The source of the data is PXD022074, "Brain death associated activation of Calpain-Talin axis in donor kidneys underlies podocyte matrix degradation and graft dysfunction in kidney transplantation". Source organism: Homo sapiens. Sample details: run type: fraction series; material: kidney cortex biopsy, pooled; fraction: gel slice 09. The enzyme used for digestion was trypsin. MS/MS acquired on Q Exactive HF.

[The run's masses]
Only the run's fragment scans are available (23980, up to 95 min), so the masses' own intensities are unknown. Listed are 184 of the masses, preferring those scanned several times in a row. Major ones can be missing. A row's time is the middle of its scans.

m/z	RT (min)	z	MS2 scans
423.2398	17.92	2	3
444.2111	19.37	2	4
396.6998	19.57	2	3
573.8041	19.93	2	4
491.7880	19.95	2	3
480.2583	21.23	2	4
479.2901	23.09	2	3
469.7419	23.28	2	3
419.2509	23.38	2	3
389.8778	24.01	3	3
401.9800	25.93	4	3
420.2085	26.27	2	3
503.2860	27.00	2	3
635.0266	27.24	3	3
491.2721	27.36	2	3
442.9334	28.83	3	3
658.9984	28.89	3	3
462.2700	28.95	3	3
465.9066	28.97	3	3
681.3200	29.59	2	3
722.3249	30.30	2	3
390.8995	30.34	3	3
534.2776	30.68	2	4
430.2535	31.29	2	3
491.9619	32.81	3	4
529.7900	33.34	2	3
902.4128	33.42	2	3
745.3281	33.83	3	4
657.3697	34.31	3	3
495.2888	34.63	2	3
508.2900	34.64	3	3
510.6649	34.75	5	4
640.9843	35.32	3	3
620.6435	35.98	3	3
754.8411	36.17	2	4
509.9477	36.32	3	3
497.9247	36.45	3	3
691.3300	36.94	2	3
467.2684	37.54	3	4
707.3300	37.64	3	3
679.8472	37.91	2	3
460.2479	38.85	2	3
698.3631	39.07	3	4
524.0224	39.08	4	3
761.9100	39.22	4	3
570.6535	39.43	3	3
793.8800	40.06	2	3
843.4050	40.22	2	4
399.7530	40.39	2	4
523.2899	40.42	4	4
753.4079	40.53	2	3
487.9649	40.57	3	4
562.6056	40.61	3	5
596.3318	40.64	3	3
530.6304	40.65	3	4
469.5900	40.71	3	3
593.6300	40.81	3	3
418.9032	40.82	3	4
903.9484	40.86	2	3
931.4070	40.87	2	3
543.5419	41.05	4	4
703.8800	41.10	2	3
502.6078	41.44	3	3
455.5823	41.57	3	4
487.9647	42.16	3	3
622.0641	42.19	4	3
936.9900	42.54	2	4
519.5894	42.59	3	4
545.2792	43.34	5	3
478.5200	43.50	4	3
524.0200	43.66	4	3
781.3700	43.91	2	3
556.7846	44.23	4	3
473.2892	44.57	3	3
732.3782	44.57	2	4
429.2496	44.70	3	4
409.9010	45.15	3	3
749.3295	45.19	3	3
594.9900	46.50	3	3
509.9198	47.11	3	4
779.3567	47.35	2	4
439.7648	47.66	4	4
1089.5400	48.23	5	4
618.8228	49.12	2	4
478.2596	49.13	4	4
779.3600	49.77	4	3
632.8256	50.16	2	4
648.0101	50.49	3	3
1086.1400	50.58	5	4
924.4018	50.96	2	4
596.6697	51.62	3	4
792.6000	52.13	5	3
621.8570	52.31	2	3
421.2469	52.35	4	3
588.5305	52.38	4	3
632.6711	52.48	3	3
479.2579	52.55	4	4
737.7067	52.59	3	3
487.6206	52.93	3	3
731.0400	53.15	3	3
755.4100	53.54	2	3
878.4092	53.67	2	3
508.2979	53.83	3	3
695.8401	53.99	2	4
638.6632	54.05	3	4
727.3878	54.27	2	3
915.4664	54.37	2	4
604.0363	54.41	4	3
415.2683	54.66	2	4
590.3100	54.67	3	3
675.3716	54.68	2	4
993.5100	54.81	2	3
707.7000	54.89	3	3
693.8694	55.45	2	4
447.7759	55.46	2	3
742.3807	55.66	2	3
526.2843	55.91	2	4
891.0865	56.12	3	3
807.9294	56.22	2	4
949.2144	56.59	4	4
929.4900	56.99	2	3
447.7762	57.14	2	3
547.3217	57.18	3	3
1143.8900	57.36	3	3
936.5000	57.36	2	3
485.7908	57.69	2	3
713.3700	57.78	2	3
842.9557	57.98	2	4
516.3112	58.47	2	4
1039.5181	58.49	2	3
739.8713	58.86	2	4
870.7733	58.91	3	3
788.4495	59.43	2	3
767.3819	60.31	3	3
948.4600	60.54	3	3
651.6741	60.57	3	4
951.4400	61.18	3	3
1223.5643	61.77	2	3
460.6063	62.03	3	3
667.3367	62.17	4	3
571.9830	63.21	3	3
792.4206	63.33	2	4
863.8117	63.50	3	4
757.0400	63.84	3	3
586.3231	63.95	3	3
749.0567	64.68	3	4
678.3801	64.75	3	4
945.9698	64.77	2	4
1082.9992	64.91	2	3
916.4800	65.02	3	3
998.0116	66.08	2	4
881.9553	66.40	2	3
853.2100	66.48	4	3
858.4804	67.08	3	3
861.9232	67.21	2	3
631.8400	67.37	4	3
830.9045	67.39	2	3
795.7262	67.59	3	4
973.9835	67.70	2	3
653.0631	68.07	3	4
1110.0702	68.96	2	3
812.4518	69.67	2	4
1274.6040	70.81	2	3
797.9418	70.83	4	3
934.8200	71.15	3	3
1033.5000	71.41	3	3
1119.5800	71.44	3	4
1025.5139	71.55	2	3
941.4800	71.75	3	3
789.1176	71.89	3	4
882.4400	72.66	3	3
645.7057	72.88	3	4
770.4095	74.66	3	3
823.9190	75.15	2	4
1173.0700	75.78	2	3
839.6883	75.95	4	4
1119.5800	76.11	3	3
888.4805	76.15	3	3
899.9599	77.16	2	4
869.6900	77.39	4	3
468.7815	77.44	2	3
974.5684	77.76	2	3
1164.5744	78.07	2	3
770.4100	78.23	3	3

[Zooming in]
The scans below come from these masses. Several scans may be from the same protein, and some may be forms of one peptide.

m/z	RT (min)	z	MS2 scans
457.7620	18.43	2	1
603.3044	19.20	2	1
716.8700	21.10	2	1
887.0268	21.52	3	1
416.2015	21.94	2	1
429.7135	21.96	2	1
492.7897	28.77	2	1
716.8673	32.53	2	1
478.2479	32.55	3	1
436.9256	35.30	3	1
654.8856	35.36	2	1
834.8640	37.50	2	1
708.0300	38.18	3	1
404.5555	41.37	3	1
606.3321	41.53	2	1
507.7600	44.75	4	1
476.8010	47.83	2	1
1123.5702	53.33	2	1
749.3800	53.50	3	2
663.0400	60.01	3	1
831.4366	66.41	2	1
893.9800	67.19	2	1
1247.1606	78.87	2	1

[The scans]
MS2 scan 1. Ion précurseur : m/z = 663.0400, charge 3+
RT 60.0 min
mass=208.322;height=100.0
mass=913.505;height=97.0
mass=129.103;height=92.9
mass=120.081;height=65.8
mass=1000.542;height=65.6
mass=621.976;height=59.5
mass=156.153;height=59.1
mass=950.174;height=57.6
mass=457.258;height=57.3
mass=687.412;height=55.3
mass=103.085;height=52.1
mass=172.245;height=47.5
Interpreted peaks:
  120.081 imm. F
  457.258 y8^2+
  687.412 y6
  913.505 y8
  1000.542 y9
Call: AKLGMPQFLSPEAQSLLR via the M+1 peak
Posterior probability: 60%
Could also be: none of these (40%)
From: Ribosomal protein S6 kinase alpha-3 (RPS6KA3, P51812), if the peptide is right

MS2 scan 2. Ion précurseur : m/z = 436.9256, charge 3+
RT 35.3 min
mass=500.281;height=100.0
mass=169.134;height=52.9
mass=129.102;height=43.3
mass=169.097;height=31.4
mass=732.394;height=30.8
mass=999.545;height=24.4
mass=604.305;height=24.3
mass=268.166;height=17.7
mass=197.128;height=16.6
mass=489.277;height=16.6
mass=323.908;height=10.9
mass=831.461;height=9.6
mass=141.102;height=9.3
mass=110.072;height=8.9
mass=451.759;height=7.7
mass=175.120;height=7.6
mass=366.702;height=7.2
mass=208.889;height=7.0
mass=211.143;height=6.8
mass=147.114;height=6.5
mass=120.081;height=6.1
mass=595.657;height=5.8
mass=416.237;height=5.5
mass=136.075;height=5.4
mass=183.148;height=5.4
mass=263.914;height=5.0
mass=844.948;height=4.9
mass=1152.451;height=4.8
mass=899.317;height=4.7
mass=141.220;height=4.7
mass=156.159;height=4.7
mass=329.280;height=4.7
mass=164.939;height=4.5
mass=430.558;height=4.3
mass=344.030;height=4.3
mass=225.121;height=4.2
Interpreted peaks:
  141.102 internal-PA-CO
  169.097 internal-PA
  169.134 internal-PV-CO
  175.120 y1
  183.148 a2
  197.128 internal-PV
  211.143 b2
  268.166 internal-VPA
  366.702 y6^2+
  416.237 y7^2+
  451.759 y8^2+
  489.277 y4
  500.281 y9^2+
  604.305 y5
  732.394 y6
  831.461 y7
  999.545 y9
Call: LPVPAVKDTVNR
Posterior probability: 99%
From: Carnitine O-palmitoyltransferase 1, liver isoform (CPT1A, P50416)

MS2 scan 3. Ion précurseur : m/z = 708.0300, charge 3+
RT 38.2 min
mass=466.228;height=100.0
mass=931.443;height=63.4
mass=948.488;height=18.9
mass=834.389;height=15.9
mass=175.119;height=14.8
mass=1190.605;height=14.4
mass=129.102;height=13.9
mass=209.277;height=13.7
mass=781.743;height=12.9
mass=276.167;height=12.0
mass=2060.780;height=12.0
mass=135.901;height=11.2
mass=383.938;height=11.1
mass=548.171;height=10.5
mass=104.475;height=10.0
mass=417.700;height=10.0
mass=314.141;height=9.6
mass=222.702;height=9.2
Interpreted peaks:
  175.119 y1
  417.700 y8^2+
  466.228 y9^2+
  834.389 y8
  931.443 y9
  948.488 b7
  1190.605 b9
Call: KREYIEELEPPTDSSTAR via the M+1 peak
Posterior probability: 60%
Could also be: none of these (40%)
From: Protein Hook homolog 2 (HOOK2, Q96ED9), if the peptide is right

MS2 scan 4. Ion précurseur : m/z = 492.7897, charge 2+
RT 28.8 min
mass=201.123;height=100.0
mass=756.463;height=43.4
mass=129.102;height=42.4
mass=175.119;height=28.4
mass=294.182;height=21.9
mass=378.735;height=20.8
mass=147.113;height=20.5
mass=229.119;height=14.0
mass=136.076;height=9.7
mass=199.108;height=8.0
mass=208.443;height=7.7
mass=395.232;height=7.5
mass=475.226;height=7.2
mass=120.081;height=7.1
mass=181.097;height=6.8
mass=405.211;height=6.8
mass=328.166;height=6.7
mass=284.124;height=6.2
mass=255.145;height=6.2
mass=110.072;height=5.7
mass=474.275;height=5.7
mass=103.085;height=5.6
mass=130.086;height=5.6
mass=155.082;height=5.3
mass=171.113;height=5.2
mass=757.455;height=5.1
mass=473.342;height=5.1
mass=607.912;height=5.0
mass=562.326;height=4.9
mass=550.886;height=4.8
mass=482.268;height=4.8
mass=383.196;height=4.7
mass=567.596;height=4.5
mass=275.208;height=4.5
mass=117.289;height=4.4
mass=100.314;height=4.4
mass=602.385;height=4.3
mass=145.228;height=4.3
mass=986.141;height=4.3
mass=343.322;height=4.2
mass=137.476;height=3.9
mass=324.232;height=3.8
Interpreted peaks:
  129.102 y1-H2O
  130.086 y1-NH3
  147.113 y1
  155.082 internal-GP
  171.113 internal-IG
  201.123 a2
  229.119 b2
  275.208 y2
  284.124 internal-GPE
  378.735 y7^2+
  383.196 b4
  473.342 y4
  602.385 y5
  756.463 y7
Call: DIGPEVVKK
Posterior probability: 99%
From: Peroxisomal multifunctional enzyme type 2 (HSD17B4, P51659)

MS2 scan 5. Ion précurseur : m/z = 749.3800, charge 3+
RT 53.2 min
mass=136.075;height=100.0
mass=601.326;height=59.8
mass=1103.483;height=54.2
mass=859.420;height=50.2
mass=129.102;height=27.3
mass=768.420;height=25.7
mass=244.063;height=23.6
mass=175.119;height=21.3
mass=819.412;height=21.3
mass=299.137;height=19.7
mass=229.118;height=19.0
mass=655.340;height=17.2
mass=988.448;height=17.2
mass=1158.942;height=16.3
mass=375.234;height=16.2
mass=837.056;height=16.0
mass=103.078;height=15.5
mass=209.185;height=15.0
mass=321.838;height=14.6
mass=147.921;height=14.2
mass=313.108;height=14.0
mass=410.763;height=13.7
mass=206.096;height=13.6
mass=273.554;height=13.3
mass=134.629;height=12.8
Interpreted peaks:
  136.075 imm. Y
  175.119 y1
  229.118 b2
  375.234 y3
  601.326 y5
  655.340 b6
  768.420 b7
  859.420 y8
  1103.483 y10
Call: DLKPSNILYVDESGNPESIR
Posterior probability: 90%
From: Ribosomal protein S6 kinase alpha-3 (RPS6KA3, P51812)

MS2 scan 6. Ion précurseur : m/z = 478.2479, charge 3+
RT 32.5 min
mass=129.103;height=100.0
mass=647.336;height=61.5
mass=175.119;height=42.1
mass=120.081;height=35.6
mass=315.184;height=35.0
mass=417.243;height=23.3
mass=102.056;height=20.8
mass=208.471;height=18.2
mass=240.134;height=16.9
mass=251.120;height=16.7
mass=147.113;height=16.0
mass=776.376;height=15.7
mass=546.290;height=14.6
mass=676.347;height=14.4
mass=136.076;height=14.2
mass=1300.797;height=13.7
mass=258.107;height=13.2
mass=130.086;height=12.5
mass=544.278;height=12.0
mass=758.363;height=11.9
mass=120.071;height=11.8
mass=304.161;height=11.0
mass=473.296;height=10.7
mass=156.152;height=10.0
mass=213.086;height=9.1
Interpreted peaks:
  102.056 imm. E
  175.119 y1
  304.161 y2
  417.243 y3
  544.278 b5
  546.290 y4
  647.336 y5
  758.363 y6-H2O
  776.376 y6
Call: ASKQELETELER
Posterior probability: 99%
From: Golgin subfamily A member 5 (GOLGA5, Q8TBA6)

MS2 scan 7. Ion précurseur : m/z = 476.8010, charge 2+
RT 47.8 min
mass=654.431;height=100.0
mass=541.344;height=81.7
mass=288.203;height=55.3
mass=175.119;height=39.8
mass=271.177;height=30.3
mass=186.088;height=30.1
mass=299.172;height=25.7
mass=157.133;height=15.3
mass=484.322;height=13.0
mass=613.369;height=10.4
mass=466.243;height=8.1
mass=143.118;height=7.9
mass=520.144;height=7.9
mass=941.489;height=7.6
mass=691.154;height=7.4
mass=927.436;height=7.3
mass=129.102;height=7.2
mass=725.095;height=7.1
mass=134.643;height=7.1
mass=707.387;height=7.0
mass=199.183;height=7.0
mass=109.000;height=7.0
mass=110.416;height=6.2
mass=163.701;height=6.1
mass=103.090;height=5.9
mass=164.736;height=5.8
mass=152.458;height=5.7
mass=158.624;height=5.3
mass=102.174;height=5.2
Interpreted peaks:
  175.119 y1
  186.088 b3
  271.177 y5^2+
  299.172 b4
  484.322 y4
  541.344 y5
  654.431 y6
Call: GGAILGPLVR
Posterior probability: 99%
From: Solute carrier family 22 member 12 (SLC22A12, Q96S37)

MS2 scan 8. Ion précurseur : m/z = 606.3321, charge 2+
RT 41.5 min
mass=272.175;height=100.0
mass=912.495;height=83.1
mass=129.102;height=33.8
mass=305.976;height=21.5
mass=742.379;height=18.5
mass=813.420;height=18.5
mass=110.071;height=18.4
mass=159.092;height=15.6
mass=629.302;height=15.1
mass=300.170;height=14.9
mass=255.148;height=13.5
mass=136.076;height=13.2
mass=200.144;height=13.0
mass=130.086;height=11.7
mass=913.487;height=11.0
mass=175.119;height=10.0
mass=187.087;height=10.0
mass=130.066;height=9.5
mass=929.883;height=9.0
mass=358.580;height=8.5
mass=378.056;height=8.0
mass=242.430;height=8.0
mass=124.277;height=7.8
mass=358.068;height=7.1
Interpreted peaks:
  110.071 imm. H
  159.092 imm. W
  175.119 y1
  272.175 a2
  300.170 b2
  629.302 y5
  742.379 y6
  813.420 y7
  912.495 y8
Call: WIVALTHSER
Posterior probability: 99%
From: Rho guanine nucleotide exchange factor 16 (ARHGEF16, Q5VV41)

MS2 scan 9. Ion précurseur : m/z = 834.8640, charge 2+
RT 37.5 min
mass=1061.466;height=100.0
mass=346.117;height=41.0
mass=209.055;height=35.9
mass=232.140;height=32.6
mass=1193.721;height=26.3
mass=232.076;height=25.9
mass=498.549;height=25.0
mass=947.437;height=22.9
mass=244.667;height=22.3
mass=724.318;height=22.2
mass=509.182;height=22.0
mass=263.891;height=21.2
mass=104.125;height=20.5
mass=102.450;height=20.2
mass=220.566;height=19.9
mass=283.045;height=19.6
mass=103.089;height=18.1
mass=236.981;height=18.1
Interpreted peaks:
  232.076 b2
  232.140 y2
  346.117 b3
  509.182 b4
  947.437 y9
  1061.466 y10
Call: C[Carbamidomethyl]ANYVNGNMENAVGR
Posterior probability: 90%
From: Neprilysin (MME, P08473)

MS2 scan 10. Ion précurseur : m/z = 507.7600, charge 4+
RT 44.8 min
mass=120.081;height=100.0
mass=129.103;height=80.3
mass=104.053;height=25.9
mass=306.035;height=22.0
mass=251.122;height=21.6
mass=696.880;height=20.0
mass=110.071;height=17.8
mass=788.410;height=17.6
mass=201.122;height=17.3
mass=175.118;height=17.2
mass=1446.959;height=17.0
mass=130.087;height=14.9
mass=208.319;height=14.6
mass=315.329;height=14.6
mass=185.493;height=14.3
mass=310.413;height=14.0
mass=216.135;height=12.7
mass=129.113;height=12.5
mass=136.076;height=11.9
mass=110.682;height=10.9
Interpreted peaks: nothing assigned
Call: unidentified

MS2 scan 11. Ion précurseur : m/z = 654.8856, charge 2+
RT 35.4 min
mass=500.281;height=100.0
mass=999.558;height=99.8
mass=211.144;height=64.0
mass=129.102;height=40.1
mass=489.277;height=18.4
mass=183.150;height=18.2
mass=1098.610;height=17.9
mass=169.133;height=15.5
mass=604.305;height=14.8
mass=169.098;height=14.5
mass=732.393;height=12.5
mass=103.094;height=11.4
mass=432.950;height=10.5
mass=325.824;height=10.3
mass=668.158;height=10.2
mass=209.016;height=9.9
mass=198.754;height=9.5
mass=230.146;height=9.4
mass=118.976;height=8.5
The same neutral mass as scan 2, in a different charge state and at about the same time. Recurring here: scan 2's b2, y4, y5, y6, y9 and y9^2+.
Interpreted peaks:
  169.098 internal-PA
  183.150 a2
  211.144 b2
  489.277 y4
  500.281 y9^2+
  604.305 y5
  732.393 y6
  999.558 y9
  1098.610 y10
Call: LPVPAVKDTVNR
Posterior probability: 90%
From: Carnitine O-palmitoyltransferase 1, liver isoform (CPT1A, P50416)

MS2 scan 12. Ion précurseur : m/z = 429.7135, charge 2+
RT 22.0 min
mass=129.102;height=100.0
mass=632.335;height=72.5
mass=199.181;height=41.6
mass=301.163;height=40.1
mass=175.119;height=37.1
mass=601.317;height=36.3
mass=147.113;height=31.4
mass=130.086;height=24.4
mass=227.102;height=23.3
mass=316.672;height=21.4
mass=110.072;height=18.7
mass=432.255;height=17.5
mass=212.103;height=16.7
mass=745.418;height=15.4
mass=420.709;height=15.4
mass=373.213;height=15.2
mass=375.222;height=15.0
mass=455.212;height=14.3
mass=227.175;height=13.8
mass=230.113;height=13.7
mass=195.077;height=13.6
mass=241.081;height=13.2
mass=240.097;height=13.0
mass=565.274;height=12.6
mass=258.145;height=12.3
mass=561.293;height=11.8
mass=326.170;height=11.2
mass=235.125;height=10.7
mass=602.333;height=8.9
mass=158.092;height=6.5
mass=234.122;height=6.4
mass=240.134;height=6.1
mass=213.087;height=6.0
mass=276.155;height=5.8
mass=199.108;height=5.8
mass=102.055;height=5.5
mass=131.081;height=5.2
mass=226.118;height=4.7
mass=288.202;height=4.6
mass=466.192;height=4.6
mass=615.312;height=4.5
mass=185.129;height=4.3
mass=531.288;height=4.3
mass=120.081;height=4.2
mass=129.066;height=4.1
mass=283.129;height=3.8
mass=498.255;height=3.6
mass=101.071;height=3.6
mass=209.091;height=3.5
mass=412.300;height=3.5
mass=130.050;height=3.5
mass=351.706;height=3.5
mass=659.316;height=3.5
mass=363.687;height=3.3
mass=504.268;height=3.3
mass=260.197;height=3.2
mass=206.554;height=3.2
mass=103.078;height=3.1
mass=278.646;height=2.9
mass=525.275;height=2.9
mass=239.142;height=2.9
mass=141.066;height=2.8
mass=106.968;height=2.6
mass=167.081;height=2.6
Interpreted peaks:
  101.071 a1
  102.055 imm. E
  129.102 y1-H2O
  130.086 y1-NH3
  147.113 y1
  230.113 a2
  240.097 b2-H2O
  241.081 b2-NH3
  258.145 y2-H2O
  276.155 y2
  301.163 y5^2+
  326.170 internal-PEV
  375.222 y3
  420.709 prec-H2O^2+
  455.212 internal-EPEV
  466.192 b4-H2O
  504.268 y4
  601.317 y5
Call: QEPEVEK
Posterior probability: 95%
From: Organic anion transporter 3 (SLC22A8, Q8TCC7)

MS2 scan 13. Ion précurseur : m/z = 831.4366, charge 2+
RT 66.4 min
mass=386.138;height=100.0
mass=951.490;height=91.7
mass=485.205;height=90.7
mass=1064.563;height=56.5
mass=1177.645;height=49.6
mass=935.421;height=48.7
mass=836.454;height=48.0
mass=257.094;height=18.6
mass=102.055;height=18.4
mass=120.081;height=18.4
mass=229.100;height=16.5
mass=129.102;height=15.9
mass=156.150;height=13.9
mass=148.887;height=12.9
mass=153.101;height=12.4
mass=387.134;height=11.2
Interpreted peaks:
  102.055 imm. E
  229.100 a2
  257.094 b2
  386.138 b3
  485.205 b4
  836.454 y6
  951.490 y7
  1064.563 y8
  1177.645 y9
Call: C[Pyro-carbamidomethyl]IEVLIDKQYIER
Posterior probability: 75%
Could also be: none of these (25%)
From: Cullin-2 (CUL2, Q13617), if the peptide is right

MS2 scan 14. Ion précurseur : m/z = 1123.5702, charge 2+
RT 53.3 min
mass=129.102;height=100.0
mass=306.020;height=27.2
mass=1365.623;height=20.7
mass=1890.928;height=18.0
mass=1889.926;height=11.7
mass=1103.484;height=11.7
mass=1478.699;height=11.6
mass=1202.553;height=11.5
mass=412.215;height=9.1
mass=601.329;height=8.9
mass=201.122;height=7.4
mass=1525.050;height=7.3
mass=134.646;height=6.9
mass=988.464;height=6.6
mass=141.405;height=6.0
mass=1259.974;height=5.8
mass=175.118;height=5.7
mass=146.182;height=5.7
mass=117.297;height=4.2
The same neutral mass as scan 5, at another charge and at about the same time. Recurring here: that scan's y1, y5 and y10.
Interpreted peaks:
  175.118 y1
  201.122 a2
  412.215 internal-PSNI
  601.329 y5
  988.464 y9
  1103.484 y10
  1202.553 y11
  1365.623 y12
  1478.699 y13
  1889.926 y17
  1890.928 y17 13C
Call: DLKPSNILYVDESGNPESIR
Posterior probability: 90%
From: Ribosomal protein S6 kinase alpha-3 (RPS6KA3, P51812)

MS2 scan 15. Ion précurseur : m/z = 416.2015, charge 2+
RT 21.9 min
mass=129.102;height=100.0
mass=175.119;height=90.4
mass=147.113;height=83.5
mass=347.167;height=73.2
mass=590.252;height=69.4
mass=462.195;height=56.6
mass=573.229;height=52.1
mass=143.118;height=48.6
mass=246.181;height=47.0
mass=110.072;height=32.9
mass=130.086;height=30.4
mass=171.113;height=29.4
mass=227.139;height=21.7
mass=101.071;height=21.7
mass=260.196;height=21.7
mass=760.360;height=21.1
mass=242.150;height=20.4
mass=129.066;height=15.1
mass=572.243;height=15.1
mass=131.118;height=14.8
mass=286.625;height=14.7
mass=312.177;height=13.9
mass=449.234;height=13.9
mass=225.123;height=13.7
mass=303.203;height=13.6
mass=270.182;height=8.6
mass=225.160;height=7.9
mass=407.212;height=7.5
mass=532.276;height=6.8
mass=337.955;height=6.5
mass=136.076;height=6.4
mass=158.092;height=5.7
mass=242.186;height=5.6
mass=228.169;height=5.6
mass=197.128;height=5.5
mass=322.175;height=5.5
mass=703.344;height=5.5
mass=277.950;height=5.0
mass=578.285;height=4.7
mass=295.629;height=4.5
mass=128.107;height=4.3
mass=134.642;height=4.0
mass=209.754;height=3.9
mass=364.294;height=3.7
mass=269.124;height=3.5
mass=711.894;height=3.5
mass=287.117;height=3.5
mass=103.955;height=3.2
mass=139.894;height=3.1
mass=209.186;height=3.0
Interpreted peaks:
  101.071 a2
  129.066 b2
  143.118 internal-GL-CO
  158.092 y1-NH3
  171.113 internal-GL
  175.119 y1
  242.150 b3
  286.625 y5-H2O^2+
  287.117 y5-NH3^2+
  295.629 y5^2+
  347.167 y3
  462.195 y4
  572.243 y5-H2O
  573.229 y5-NH3
  590.252 y5
  703.344 y6
  760.360 y7
Call: AGLQDGDR
Posterior probability: 99%
From: Na(+)/H(+) exchange regulatory cofactor NHE-RF3 (PDZK1, Q5T2W1)

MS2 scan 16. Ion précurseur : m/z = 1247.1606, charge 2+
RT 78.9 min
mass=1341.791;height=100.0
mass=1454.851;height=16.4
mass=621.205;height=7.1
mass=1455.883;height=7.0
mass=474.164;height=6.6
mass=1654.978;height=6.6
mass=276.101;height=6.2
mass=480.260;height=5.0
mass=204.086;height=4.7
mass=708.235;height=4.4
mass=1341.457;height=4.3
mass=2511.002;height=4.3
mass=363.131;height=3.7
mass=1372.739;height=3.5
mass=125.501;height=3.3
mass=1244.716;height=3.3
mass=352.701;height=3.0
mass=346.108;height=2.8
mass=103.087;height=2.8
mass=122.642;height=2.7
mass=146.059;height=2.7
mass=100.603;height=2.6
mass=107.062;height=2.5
Interpreted peaks:
  276.101 internal-M[Oxidation]Q
  346.108 b3-H2O
  363.131 internal-SM[Oxidation]Q
  474.164 b4-H2O
  480.260 y4
  621.205 b5-H2O
  708.235 b6-H2O
  1244.716 y12
  1341.791 y13
  1454.851 y14
  1654.978 y16
Call: ESM[Oxidation]QM[Oxidation]SLSLLPPTALVGLITFGR
Posterior probability: 60%
Could also be: none of these (40%)
From: Protein transport protein Sec23A (SEC23A, Q15436), if the peptide is right

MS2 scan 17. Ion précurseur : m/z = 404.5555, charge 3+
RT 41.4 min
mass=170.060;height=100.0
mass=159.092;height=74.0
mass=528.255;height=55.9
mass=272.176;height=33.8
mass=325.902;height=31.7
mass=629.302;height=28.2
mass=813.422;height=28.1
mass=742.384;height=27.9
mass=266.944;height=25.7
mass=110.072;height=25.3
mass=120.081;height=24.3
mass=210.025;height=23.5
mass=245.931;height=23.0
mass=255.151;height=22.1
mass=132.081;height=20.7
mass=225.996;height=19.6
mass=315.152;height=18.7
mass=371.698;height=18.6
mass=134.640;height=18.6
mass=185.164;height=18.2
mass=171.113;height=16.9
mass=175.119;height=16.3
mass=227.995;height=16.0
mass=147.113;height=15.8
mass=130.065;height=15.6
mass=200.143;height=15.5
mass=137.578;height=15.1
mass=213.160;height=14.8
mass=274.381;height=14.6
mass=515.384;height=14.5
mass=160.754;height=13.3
Same neutral mass as scan 8, at another charge and at about the same time. The peaks in common include scan 8's y1, y5, y6 and y7.
Interpreted peaks:
  110.072 imm. H
  159.092 imm. W
  171.113 internal-VA
  175.119 y1
  185.164 internal-IV-CO
  213.160 internal-IV
  272.176 a2
  315.152 y5^2+
  371.698 y6^2+
  528.255 y4
  629.302 y5
  742.384 y6
  813.422 y7
Call: WIVALTHSER
Posterior probability: 99%
From: Rho guanine nucleotide exchange factor 16 (ARHGEF16, Q5VV41)

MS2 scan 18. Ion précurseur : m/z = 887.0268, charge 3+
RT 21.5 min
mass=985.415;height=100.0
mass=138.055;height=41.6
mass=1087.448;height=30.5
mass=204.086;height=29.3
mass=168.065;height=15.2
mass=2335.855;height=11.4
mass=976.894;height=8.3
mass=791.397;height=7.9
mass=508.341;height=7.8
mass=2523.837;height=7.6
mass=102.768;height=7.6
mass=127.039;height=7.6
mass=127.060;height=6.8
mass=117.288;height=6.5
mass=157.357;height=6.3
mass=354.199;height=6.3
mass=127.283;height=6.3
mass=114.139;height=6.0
Interpreted peaks: nothing assigned
Call: no confident match

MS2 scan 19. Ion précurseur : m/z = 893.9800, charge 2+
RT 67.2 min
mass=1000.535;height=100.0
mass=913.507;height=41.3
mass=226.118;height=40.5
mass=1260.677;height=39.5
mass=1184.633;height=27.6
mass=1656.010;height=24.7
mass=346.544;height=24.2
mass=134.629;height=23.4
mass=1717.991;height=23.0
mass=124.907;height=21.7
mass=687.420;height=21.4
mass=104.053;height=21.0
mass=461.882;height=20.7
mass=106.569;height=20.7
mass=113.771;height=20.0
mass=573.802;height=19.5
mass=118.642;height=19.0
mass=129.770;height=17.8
Interpreted peaks:
  104.053 imm. M
  226.118 internal-PQ
  687.420 y6
  913.507 y8
  1000.535 y9
  1260.677 y11
Call: LGMPQFLSPEAQSLLR
Posterior probability: 90%
From: Ribosomal protein S6 kinase alpha-3 (RPS6KA3, P51812)

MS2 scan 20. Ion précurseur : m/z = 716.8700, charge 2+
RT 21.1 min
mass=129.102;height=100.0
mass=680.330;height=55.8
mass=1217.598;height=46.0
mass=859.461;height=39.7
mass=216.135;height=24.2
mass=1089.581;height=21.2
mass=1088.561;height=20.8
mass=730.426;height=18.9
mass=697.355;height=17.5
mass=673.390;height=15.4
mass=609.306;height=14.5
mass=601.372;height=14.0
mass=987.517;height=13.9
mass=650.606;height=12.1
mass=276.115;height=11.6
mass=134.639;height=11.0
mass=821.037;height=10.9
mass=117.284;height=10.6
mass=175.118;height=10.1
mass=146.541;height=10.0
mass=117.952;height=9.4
Interpreted peaks:
  175.118 y1
  216.135 b2
  601.372 y5
  609.306 y10^2+
  730.426 y6
  859.461 y7
  987.517 y8
  1088.561 y9
  1217.598 y10
Call: SKETQEELNKAR
Posterior probability: 99%
From: Golgin subfamily A member 5 (GOLGA5, Q8TBA6)

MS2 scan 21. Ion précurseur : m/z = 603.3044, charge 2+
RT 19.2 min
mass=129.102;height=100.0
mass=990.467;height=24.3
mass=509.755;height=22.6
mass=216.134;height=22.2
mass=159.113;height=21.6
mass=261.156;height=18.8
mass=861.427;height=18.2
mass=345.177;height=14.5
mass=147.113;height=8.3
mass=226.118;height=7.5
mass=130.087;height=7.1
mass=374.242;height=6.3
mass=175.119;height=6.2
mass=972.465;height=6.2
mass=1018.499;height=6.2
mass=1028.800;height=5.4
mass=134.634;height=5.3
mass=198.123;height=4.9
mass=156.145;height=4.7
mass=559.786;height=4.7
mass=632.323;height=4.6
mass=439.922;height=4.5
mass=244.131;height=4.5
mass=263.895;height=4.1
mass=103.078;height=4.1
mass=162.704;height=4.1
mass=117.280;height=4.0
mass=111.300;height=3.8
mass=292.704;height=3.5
Relative to scan 20, this peptide measures about 227.13 Da lighter. The peaks in common include scan 20's b2. Moved by the same mass: scan 20's y5 to 374.242 (y3 here), y7 to 632.323 (y5 here), y9 to 861.427 (y7 here), y10 to 990.467 (y8 here).
Interpreted peaks:
  129.102 y1-H2O
  130.087 y1-NH3
  147.113 y1
  198.123 b2-H2O
  216.134 b2
  244.131 y2-NH3
  261.156 y2
  345.177 b3
  374.242 y3
  559.786 y9^2+
  632.323 y5
  861.427 y7
  972.465 y8-H2O
  990.467 y8
Call: SKETQEELNK
Posterior probability: 99%
From: Golgin subfamily A member 5 (GOLGA5, Q8TBA6)

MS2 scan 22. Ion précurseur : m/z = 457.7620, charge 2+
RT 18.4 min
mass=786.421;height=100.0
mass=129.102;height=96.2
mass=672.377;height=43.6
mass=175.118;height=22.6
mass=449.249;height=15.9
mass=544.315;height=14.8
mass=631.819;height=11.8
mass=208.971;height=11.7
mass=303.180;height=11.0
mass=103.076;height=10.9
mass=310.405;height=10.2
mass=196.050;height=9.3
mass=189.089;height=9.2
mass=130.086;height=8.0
Interpreted peaks:
  175.118 y1
  303.180 y2
  449.249 prec-NH3^2+
  544.315 y4
  672.377 y5
  786.421 y6
Call: KNQQLQR
Posterior probability: 99%
From: Translation initiation factor eIF2B subunit epsilon (EIF2B5, Q13144)

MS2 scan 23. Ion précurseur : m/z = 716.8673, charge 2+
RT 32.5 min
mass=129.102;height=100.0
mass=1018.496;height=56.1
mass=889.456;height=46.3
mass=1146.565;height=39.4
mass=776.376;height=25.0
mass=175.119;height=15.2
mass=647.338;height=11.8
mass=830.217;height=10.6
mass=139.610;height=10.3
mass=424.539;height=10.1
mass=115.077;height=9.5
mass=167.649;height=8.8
Same neutral mass as scan 6, at another charge and at about the same time. Shared peaks include that scan's y1, y5 and y6.
Interpreted peaks:
  175.119 y1
  647.338 y5
  776.376 y6
  889.456 y7
  1018.496 y8
  1146.565 y9
Call: ASKQELETELER
Posterior probability: 99%
From: Golgin subfamily A member 5 (GOLGA5, Q8TBA6)

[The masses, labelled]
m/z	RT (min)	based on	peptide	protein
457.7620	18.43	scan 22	KNQQLQR	EIF2B5
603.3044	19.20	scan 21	SKETQEELNK	GOLGA5
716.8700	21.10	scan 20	SKETQEELNKAR	GOLGA5
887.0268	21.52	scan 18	not assigned	-
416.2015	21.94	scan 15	AGLQDGDR	PDZK1
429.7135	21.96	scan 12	QEPEVEK	SLC22A8
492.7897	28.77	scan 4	DIGPEVVKK	HSD17B4
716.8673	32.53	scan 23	ASKQELETELER	GOLGA5
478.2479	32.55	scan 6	ASKQELETELER	GOLGA5
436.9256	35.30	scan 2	LPVPAVKDTVNR	CPT1A
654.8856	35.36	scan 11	LPVPAVKDTVNR	CPT1A
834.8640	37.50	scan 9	C[Carbamidomethyl]ANYVNGNMENAVGR	MME
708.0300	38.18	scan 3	KREYIEELEPPTDSSTAR via the M+1 peak (uncertain)	HOOK2, if the peptide is right
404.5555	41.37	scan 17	WIVALTHSER	ARHGEF16
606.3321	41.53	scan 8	WIVALTHSER	ARHGEF16
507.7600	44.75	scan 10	not assigned	-
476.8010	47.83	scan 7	GGAILGPLVR	SLC22A12
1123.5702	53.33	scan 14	DLKPSNILYVDESGNPESIR	RPS6KA3
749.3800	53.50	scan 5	DLKPSNILYVDESGNPESIR	RPS6KA3
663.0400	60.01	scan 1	AKLGMPQFLSPEAQSLLR via the M+1 peak (uncertain)	RPS6KA3, if the peptide is right
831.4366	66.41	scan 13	C[Pyro-carbamidomethyl]IEVLIDKQYIER (uncertain)	CUL2, if the peptide is right
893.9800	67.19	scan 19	LGMPQFLSPEAQSLLR	RPS6KA3
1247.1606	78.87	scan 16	ESM[Oxidation]QM[Oxidation]SLSLLPPTALVGLITFGR (uncertain)	SEC23A, if the peptide is right

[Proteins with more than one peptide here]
- Scans 5, 14 and 19: 2 peptides of Ribosomal protein S6 kinase alpha-3 (RPS6KA3, P51812). These scans cover residues 285-300 and 539-558 of its 740 residues. Scan 1 may belong here too.
- Scans 6, 20, 21 and 23: 3 peptides of Golgin subfamily A member 5 (GOLGA5, Q8TBA6). These scans cover residues 252-263 and 526-537 of its 731 residues.